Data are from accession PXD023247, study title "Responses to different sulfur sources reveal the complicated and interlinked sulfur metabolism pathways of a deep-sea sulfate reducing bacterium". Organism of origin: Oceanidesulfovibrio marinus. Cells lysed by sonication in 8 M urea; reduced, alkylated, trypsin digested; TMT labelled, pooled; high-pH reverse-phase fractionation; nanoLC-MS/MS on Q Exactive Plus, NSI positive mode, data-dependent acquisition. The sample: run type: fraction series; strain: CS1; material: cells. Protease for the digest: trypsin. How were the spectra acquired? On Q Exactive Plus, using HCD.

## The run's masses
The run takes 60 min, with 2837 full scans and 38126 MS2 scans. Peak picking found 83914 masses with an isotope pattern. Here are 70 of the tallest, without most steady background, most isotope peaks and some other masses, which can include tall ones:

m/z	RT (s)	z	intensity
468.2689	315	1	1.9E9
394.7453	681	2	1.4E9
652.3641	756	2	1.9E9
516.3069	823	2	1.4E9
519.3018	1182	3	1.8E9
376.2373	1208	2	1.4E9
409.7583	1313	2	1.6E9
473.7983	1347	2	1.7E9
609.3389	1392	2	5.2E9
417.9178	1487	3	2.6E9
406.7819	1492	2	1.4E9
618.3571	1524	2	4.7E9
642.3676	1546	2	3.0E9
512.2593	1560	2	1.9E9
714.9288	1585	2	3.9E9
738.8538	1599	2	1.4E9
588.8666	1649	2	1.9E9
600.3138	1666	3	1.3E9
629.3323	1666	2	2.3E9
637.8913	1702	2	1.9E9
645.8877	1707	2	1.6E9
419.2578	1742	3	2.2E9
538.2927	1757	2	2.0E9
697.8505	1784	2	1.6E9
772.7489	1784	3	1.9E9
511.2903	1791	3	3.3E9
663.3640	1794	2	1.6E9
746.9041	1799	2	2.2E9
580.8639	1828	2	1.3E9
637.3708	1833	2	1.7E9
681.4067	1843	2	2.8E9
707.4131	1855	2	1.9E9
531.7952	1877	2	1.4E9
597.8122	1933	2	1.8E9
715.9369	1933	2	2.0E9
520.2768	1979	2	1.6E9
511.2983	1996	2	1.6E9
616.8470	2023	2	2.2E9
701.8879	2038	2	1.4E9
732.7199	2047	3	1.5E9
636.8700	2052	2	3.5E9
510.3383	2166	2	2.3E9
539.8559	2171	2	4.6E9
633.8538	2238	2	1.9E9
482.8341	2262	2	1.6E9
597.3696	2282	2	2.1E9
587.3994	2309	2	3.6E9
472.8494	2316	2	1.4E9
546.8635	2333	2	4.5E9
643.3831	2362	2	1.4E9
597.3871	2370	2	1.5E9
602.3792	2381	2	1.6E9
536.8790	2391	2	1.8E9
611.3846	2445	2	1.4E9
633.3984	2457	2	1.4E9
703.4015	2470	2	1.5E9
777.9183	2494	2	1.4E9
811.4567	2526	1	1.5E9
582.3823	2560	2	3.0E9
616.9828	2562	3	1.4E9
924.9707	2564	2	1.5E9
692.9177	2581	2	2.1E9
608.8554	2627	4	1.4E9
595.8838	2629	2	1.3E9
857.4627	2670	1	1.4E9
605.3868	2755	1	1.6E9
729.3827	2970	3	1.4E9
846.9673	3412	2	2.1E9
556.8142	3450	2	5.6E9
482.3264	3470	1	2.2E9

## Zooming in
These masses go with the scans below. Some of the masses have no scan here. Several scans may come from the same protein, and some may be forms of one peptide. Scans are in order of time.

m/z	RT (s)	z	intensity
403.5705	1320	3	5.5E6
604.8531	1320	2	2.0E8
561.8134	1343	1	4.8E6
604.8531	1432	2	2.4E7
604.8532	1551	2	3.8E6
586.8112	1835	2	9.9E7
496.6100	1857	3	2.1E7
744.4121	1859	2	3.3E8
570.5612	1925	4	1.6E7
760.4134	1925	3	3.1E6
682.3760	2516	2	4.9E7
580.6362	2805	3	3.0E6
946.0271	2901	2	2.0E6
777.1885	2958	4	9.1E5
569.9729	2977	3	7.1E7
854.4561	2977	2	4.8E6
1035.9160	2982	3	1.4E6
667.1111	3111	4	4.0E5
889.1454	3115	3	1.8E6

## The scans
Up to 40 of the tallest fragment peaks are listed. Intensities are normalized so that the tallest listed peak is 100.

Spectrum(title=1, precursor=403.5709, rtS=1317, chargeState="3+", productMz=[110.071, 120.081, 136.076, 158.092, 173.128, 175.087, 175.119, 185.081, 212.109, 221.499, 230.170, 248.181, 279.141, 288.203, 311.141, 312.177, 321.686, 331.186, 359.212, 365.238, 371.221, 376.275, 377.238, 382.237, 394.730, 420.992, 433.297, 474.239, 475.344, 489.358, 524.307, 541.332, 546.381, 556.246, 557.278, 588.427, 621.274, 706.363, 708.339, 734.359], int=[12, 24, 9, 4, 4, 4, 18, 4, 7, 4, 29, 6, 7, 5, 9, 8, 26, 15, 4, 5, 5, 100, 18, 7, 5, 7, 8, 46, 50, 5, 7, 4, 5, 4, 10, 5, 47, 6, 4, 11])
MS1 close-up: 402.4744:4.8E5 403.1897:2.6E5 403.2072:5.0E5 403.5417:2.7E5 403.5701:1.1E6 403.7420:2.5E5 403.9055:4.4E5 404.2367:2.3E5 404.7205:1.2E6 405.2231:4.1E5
Candidate peptides:
* QTMIM(+15.99)IVK(+229.16) (confidence 85%)
* QTM(+15.99)IMIVK(+229.16) (confidence 5%)
The peaks do not settle the modification site.
Protein: ABC transporter substrate-binding protein (E8L03_09810, A0ABX6NF42)
Peak labels, assuming the first: y1 (376.275), y2 (475.344), b5 (621.274), b4 (474.239), whole tag (230.170), b6 (734.359), b5-CH4SO (557.278), precursor-CH4SO+++ (382.237), a6 (706.363), y3 (588.427)

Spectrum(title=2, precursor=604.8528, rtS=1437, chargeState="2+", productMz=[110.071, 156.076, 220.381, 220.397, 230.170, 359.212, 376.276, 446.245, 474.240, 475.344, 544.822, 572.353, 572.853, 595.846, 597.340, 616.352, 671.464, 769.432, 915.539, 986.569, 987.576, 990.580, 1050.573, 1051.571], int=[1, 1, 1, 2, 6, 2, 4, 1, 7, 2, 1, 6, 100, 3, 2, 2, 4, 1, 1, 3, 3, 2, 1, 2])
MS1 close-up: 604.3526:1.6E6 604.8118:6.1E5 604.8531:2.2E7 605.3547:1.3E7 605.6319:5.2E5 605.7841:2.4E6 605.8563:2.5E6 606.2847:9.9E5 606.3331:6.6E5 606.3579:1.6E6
Candidate peptides:
* QTMIM(+15.99)IVK(+229.16) (confidence 50%)
* other (confidence 50%)
Protein: ABC transporter substrate-binding protein (E8L03_09810, A0ABX6NF42), if the peptide is right
Peak labels: precursor-CH4SO++ (572.853), b4 (474.240), whole tag (230.170), y1 (376.276), y4-CH4SO (671.464), precursor-H2O++ (595.846), y2 (475.344), a4 (446.245), b7-CH4SO (769.432)

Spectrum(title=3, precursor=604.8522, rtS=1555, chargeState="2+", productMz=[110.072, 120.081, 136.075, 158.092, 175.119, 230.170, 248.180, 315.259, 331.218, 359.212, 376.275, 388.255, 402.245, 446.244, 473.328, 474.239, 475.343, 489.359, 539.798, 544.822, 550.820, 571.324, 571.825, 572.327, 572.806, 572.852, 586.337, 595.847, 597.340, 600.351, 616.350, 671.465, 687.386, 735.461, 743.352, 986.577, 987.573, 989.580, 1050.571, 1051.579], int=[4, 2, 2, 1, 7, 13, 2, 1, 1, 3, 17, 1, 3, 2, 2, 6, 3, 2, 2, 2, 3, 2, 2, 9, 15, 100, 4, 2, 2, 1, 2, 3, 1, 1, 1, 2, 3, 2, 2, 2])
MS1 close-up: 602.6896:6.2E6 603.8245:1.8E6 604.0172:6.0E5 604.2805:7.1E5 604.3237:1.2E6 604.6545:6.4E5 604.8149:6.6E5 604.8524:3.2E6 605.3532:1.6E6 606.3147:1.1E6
Candidate peptides:
* QTMIM(+15.99)IVK(+229.16) (confidence 35%)
* other (confidence 65%)
Protein: ABC transporter substrate-binding protein (E8L03_09810, A0ABX6NF42), if the peptide is right
Peak labels: precursor-CH4SO++ (572.852), y1 (376.275), whole tag (230.170), b4 (474.239), y2 (475.343), y4-CH4SO (671.465), precursor-H2O++ (595.847), a4 (446.244), y4 (735.461)

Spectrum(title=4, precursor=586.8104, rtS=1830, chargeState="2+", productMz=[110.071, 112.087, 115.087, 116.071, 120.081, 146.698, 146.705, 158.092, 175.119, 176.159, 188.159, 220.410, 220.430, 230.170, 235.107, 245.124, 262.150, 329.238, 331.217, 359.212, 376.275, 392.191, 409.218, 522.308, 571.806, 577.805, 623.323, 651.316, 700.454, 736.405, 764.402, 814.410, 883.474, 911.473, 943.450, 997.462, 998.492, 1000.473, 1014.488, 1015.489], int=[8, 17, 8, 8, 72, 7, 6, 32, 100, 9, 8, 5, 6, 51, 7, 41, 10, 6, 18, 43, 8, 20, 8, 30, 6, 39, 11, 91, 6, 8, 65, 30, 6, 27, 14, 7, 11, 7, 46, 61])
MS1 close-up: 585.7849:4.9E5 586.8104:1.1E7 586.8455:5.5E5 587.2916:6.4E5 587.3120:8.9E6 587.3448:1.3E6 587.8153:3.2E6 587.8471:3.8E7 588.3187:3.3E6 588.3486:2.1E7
Candidate peptides:
* (+229.16)-EYEIFSR (confidence 98%)
Protein: 2-oxoacid:acceptor oxidoreductase subunit alpha (DQK91_11445, A0A6P1ZJ53)
Peak labels: y1 (175.119), b3 (651.316), imm(F) (120.081), b4 (764.402), whole tag (230.170), b1 (359.212), y2-NH3 (245.124), precursor-H2O++ (577.805), y1-NH3 (158.092), y4 (522.308), y6 (814.410), b5 (911.473), y3-NH3 (392.191), a1 (331.217), imm(R-NH3) (112.087), a3 (623.323), b6 (998.492), y2 (262.150), a4 (736.405), y3 (409.218), internal-FS (235.107), a5 (883.474)

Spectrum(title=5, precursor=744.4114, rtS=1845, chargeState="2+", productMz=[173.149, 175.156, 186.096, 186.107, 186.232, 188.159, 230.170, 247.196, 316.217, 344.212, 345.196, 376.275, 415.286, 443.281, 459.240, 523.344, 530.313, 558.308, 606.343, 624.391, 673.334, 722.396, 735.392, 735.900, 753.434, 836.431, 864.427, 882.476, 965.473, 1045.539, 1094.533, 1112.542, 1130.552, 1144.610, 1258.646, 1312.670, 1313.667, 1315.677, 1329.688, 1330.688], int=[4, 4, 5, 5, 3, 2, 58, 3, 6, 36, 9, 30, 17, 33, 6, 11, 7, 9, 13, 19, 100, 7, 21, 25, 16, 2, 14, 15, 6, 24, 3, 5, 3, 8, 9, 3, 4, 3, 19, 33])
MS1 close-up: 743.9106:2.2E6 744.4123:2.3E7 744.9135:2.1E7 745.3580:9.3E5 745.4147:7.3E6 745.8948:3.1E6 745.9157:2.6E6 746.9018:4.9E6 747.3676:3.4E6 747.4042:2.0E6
Candidate peptides:
* (+229.16)-NVYEETFK(+229.16) (confidence 99%)
Protein: ABC transporter substrate-binding protein (E8L03_09810, A0ABX6NF42)
Peak labels: whole tag (230.170), b1 (344.212), b2 (443.281), y1 (376.275), precursor-NH3++ (735.900), y6 (1045.539), b4 (735.392), y3 (624.391), a2 (415.286), y4 (753.434), y5 (882.476), b5 (864.427), b3 (606.343), y2 (523.344), y7 (1144.610), b6 (965.473), a1 (316.217), b7 (1112.542), b7-H2O (1094.533), a5 (836.431)

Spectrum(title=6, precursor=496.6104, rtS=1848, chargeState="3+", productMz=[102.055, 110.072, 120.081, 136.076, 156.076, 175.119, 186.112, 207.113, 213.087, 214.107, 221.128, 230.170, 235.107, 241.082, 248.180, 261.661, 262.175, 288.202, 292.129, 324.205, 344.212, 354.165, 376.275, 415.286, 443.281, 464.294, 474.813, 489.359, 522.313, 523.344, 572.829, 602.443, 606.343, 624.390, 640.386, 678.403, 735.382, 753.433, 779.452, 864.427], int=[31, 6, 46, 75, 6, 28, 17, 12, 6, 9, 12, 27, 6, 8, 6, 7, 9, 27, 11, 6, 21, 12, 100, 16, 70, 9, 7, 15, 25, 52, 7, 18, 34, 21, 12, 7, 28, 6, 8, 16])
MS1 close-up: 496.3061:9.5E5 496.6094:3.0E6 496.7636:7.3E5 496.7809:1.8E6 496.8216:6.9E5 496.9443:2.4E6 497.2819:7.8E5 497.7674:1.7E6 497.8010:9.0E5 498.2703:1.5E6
Same neutral mass as scan 5, in a different charge state and at about the same time. The peaks in common include scan 5's b2, b3, b4, b5, y1, y2, y3 and y4.
Candidate peptides:
* (+229.16)-NVYEETFK(+229.16) (confidence 99%)
Protein: ABC transporter substrate-binding protein (E8L03_09810, A0ABX6NF42)
Peak labels: y1 (376.275), imm(Y) (136.076), b2 (443.281), y2 (523.344), imm(F) (120.081), b3 (606.343), imm(E) (102.055), b4 (735.382), whole tag (230.170), y3 (624.390), b1 (344.212), a2 (415.286), b5 (864.427), y2++ (262.175), y4 (753.433)

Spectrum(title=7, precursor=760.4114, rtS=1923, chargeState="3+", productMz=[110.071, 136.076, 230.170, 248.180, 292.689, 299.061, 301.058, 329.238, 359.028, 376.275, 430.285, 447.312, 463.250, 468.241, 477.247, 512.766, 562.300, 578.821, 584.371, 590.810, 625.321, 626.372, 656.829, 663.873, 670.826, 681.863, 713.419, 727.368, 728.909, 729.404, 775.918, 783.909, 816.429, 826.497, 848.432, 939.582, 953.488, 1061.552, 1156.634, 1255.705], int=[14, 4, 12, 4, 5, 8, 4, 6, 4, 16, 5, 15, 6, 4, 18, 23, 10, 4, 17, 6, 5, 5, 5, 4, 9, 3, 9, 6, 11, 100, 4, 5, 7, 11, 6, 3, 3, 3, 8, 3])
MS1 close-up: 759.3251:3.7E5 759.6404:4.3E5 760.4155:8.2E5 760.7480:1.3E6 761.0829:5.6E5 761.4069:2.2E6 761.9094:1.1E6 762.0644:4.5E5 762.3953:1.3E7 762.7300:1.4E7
Candidate peptides:
* (+229.16)-VTPSDSHAVGC(+57.02)ILEHAK(+229.16) (confidence 99%)
Protein: ABC transporter substrate-binding protein (E8L03_09810, A0ABX6NF42)
Peak labels: b8++ (512.766), b7++ (477.247), y3 (584.371), y1 (376.275), y2 (447.312), imm(H) (110.071), whole tag (230.170), y5 (826.497), b9++ (562.300), b11++ (670.826), y4 (713.419), y8 (1156.634), b6 (816.429), b14++ (848.432), b12++ (727.368), b1 (329.238), b10++ (590.810), b2 (430.285), b13++ (783.909), y3++ (292.689), b7-H2O++ (468.241), y8++ (578.821), y10++ (663.873), y12++ (775.918), y9 (1255.705), b7 (953.488), y6 (939.582)

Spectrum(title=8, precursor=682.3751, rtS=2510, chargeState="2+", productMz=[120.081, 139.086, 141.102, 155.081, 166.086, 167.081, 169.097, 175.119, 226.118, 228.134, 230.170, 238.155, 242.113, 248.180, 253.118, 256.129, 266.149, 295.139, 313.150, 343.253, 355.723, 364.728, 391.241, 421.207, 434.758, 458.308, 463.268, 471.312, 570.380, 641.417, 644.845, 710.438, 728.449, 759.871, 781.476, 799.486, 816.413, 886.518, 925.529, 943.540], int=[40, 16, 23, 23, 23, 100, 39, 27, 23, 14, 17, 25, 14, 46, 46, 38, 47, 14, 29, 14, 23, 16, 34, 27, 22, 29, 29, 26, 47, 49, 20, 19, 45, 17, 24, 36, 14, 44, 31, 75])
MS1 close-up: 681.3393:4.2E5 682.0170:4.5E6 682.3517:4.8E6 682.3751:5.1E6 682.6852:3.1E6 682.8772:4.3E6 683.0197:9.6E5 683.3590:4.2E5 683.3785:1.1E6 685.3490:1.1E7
Candidate peptides:
* (+229.16)-IGAVASASGPASF (confidence 99%)
Protein: ABC transporter substrate-binding protein (E8L03_09810, A0ABX6NF42)
Peak labels: b9 (943.540), b5 (641.417), b4 (570.380), y2 (253.118), b6 (728.449), b8 (886.518), imm(F) (120.081), internal-PA (169.097), internal-PAS (256.129), b7 (799.486), b9-H2O (925.529), internal-ASGP (313.150), y4 (421.207), b3 (471.312), b7-H2O (781.476), internal-GPA (226.118), internal-GP (155.081), y1 (166.086), internal-PA-CO (141.102), b6-H2O (710.438), whole tag (230.170), internal-GAV (228.134), internal-SGP (242.113), b1 (343.253)

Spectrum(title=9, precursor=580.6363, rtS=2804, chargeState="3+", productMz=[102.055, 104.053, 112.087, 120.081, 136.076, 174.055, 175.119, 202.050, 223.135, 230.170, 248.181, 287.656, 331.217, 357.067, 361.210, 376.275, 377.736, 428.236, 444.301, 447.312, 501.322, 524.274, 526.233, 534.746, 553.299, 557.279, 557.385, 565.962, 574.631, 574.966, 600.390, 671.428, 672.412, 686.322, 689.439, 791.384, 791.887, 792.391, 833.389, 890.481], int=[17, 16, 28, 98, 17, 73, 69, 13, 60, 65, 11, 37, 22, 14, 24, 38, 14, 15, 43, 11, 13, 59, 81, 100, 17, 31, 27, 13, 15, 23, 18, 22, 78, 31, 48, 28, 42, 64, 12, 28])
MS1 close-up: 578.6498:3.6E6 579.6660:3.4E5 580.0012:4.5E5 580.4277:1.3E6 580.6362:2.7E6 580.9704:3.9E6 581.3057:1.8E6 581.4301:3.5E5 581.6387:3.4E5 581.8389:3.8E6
Candidate peptides:
* (+229.16)-TLLDW(+31.99)FEENRR (confidence 90%)
Protein: Adenine DNA glycosylase (mutY, A0ABX6NHL4)
Peak labels: y7++ (534.746), imm(F) (120.081), y7-NH3++ (526.233), b4 (672.412), y1 (175.119), whole tag (230.170), y3++ (223.135), b2 (444.301), y4++ (287.656), y4-NH3 (557.279), y5-NH3 (686.322), b5 (890.481), imm(R-NH3) (112.087), b3 (557.385), precursor-H2O+++ isotope (574.966), b1 (331.217), imm(E) (102.055), precursor-H2O+++ (574.631), y3-NH3 (428.236), y6-NH3 (833.389)

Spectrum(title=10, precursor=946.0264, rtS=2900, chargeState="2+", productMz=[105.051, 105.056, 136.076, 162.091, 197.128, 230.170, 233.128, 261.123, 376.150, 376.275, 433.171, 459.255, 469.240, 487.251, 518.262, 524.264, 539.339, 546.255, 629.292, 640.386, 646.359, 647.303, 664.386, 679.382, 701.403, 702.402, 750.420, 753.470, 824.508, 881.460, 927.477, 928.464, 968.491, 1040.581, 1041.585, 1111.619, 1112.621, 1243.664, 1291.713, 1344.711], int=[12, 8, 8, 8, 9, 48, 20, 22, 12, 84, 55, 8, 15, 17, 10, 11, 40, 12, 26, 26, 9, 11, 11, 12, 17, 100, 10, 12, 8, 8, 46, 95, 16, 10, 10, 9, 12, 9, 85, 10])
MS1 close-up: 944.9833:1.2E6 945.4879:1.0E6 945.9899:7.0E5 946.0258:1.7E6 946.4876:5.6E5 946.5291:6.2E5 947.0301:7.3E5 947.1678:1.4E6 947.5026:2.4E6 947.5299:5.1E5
Candidate peptides:
* IASSAGIPLLSMASSEK(+229.16) (confidence 90%)
Protein: ABC transporter substrate-binding protein (E8L03_09810, A0ABX6NF42)
Peak labels: y10 (1291.713), y1 (376.275), whole tag (230.170), b6 (487.251), y7 (968.491), b6-H2O (469.240), y4 (679.382), y5 (750.420), y10++ (646.359), y6 (881.460), a6 (459.255)

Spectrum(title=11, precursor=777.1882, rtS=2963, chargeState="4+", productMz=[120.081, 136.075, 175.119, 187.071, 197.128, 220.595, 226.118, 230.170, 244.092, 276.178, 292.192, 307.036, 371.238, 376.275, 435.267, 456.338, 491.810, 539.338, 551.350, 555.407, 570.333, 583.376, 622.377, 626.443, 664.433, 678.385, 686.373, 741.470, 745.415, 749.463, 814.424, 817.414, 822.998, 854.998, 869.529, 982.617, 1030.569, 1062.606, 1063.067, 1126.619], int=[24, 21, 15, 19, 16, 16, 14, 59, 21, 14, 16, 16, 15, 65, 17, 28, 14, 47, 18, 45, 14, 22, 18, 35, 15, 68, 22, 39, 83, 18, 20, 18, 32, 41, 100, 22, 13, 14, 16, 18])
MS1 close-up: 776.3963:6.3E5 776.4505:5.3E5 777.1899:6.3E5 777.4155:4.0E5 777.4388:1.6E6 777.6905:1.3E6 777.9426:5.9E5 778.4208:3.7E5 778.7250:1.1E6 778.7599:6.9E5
Candidate peptides:
* (+229.16)-LIVADQIADDNPQK(+229.16)PVLMM(+15.99)YK(+229.16) (confidence 95%)
* (+229.16)-LIVADQIADDNPQK(+229.16)PVLM(+15.99)MYK(+229.16) (confidence 5%)
The peaks do not settle the modification site.
Protein: ABC transporter substrate-binding protein (E8L03_09810, A0ABX6NF42)
Peak labels, assuming the first: b6 (869.529), y1 (376.275), whole tag (230.170), y2 (539.338), b3 (555.407), y10++ (854.998), b5 (741.470), b4 (626.443), y10-CH4SO++ (822.998), b2 (456.338), y3 (686.373), internal-PQK(+229.16) (583.376), b7 (982.617), internal-DQ (244.092), imm(Y) (136.075), internal-AD (187.071), y7 (1126.619), y3-CH4SO (622.377), y4 (817.414), internal-PV (197.128), y10+++ (570.333), internal-PQ (226.118), b15-NH3++ (1030.569)

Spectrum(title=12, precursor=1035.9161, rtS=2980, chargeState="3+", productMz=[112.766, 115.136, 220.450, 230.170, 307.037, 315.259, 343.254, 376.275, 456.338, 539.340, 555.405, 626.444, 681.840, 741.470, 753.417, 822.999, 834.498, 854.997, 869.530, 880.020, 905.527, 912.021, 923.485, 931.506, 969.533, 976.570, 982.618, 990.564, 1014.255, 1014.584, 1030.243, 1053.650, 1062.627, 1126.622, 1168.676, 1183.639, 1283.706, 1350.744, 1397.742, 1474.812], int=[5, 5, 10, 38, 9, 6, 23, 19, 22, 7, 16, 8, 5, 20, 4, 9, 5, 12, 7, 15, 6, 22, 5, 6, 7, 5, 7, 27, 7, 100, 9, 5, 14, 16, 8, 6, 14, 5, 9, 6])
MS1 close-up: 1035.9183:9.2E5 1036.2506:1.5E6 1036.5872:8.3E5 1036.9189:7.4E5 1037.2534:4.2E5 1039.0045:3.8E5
Same neutral mass as scan 11, in a different charge state and at about the same time. A modification may sit on another residue here, which would move the fragments between the two sites. The peaks in common include scan 11's b4, b5, b6, b7, y1, y2, y7 and y10++.
Candidate peptides:
* (+229.16)-LIVADQIADDNPQK(+229.16)PVLM(+15.99)MYK(+229.16) (confidence 50%)
* (+229.16)-LIVADQIADDNPQK(+229.16)PVLMM(+15.99)YK(+229.16) (confidence 45%)
The peaks do not settle the modification site.
Protein: ABC transporter substrate-binding protein (E8L03_09810, A0ABX6NF42)
Peak labels, assuming the first: precursor-CH4SO+++ (1014.584), whole tag (230.170), b14++ (990.564), b1 (343.254), b2 (456.338), y11++ (912.021), b5 (741.470), y1 (376.275), y7 (1126.622), b3 (555.405), y11-CH4SO++ (880.020), b10 (1283.706), y7-CH4SO (1062.627), y10++ (854.997), y10-CH4SO++ (822.999), b11 (1397.742), precursor-NH3+++ (1030.243), b4 (626.444), b9 (1168.676), b7 (982.618), b6 (869.530), y2 (539.340), y12++ (969.533), a1 (315.259), b8 (1053.650), y4-CH4SO (753.417)

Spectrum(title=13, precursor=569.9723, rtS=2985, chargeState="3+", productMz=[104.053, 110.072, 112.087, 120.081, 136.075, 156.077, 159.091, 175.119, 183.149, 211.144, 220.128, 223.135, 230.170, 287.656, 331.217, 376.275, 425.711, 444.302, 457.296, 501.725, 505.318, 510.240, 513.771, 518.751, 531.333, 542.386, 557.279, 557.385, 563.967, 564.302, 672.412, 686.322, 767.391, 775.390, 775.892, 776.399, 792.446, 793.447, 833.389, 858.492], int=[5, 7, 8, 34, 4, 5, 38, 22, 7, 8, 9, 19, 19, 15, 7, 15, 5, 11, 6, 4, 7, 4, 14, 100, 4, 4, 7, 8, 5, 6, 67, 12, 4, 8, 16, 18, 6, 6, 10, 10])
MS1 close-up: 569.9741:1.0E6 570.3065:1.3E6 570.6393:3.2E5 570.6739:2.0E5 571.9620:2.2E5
Relative to scan 9, the neutral mass is about 31.99 Da lighter. The peaks in common include that scan's b1, b2, b3, b4, y1, y3++ and y4++. Moved by the same mass, divided by the ion's charge: that scan's b5 to 858.492, y7++ to 518.751.
Candidate peptides:
* (+229.16)-TLLDWFEENRR (confidence 99%)
Protein: Adenine DNA glycosylase (mutY, A0ABX6NHL4)
Peak labels: y7++ (518.751), b4 (672.412), imm(W) (159.091), imm(F) (120.081), y1 (175.119), y3++ (223.135), whole tag (230.170), y4++ (287.656), y5-NH3 (686.322), b2 (444.302), b5 (858.492), y6-NH3 (833.389), b3 (557.385), imm(R-NH3) (112.087), y4-NH3 (557.279), b1 (331.217), precursor-NH3+++ (564.302), y6++ (425.711), precursor-H2O+++ (563.967), b10++ (767.391), y7-NH3++ (510.240)

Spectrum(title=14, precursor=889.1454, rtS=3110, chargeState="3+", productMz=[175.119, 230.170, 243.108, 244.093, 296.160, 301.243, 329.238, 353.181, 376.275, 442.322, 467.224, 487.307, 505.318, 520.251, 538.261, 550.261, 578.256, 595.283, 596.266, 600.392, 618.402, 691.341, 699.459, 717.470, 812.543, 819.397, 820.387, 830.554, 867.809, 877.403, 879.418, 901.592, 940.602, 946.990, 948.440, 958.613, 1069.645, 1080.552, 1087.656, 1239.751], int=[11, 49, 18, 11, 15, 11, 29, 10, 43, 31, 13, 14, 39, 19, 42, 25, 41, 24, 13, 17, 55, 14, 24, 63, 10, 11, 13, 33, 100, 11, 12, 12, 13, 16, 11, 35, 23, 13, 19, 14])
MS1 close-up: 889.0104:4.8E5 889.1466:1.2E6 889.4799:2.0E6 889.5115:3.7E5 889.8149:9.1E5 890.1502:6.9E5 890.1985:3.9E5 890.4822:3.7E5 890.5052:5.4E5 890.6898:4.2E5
Candidate peptides:
* (+229.16)-VLPSM(+15.99)PPEWFK(+229.16)PFEETTR (confidence 90%)
Protein: 2-oxoacid:acceptor oxidoreductase subunit alpha (DQK91_11445, A0A6P1ZJ53)
Peak labels: precursor-CH4SO+++ (867.809), whole tag (230.170), b2 (442.322), b1 (329.238), y13++ (946.990), y7 (879.418), y1 (175.119), a1 (301.243)

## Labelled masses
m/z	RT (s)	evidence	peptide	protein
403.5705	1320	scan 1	QTMIM(+15.99)IVK(+229.16) (site uncertain)	ABC transporter substrate-binding protein (A0ABX6NF42)
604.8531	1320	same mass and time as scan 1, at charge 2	QTMIM(+15.99)IVK(+229.16) (site uncertain)	ABC transporter substrate-binding protein (A0ABX6NF42)
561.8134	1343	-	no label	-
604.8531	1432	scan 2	QTMIM(+15.99)IVK(+229.16) (only a guess)	ABC transporter substrate-binding protein (A0ABX6NF42), if the peptide is right
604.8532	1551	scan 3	QTMIM(+15.99)IVK(+229.16) (only a guess)	ABC transporter substrate-binding protein (A0ABX6NF42), if the peptide is right
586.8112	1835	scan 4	(+229.16)-EYEIFSR	2-oxoacid:acceptor oxidoreductase subunit alpha (A0A6P1ZJ53)
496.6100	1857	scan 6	(+229.16)-NVYEETFK(+229.16)	ABC transporter substrate-binding protein (A0ABX6NF42)
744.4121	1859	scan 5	(+229.16)-NVYEETFK(+229.16)	ABC transporter substrate-binding protein (A0ABX6NF42)
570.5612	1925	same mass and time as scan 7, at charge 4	(+229.16)-VTPSDSHAVGC(+57.02)ILEHAK(+229.16)	ABC transporter substrate-binding protein (A0ABX6NF42)
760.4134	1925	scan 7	(+229.16)-VTPSDSHAVGC(+57.02)ILEHAK(+229.16)	ABC transporter substrate-binding protein (A0ABX6NF42)
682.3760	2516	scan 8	(+229.16)-IGAVASASGPASF	ABC transporter substrate-binding protein (A0ABX6NF42)
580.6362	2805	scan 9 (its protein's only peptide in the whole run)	(+229.16)-TLLDW(+31.99)FEENRR	mutY (rests on one peptide)
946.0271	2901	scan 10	IASSAGIPLLSMASSEK(+229.16)	ABC transporter substrate-binding protein (A0ABX6NF42)
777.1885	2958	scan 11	(+229.16)-LIVADQIADDNPQK(+229.16)PVLMM(+15.99)YK(+229.16) (site uncertain)	ABC transporter substrate-binding protein (A0ABX6NF42)
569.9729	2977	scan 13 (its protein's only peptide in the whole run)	(+229.16)-TLLDWFEENRR	mutY (rests on one peptide)
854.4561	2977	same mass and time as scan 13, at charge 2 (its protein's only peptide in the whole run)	(+229.16)-TLLDWFEENRR	mutY (rests on one peptide)
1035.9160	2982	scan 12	(+229.16)-LIVADQIADDNPQK(+229.16)PVLM(+15.99)MYK(+229.16) (site uncertain)	ABC transporter substrate-binding protein (A0ABX6NF42)
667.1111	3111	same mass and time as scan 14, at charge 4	(+229.16)-VLPSM(+15.99)PPEWFK(+229.16)PFEETTR	2-oxoacid:acceptor oxidoreductase subunit alpha (A0A6P1ZJ53)
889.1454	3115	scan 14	(+229.16)-VLPSM(+15.99)PPEWFK(+229.16)PFEETTR	2-oxoacid:acceptor oxidoreductase subunit alpha (A0A6P1ZJ53)

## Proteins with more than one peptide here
- Scans 1, 5, 6, 7, 8, 10, 11 and 12: 6 peptides of ABC transporter substrate-binding protein (E8L03_09810, A0ABX6NF42). These scans cover residues 33-45, 52-59, 117-133, 145-161 and 278-306 of its 385 residues. Scans 2 and 3 may belong here too.
- Scans 4 and 14: 2 peptides of 2-oxoacid:acceptor oxidoreductase subunit alpha (DQK91_11445, A0A6P1ZJ53). These scans cover residues 195-219 of its 383 residues.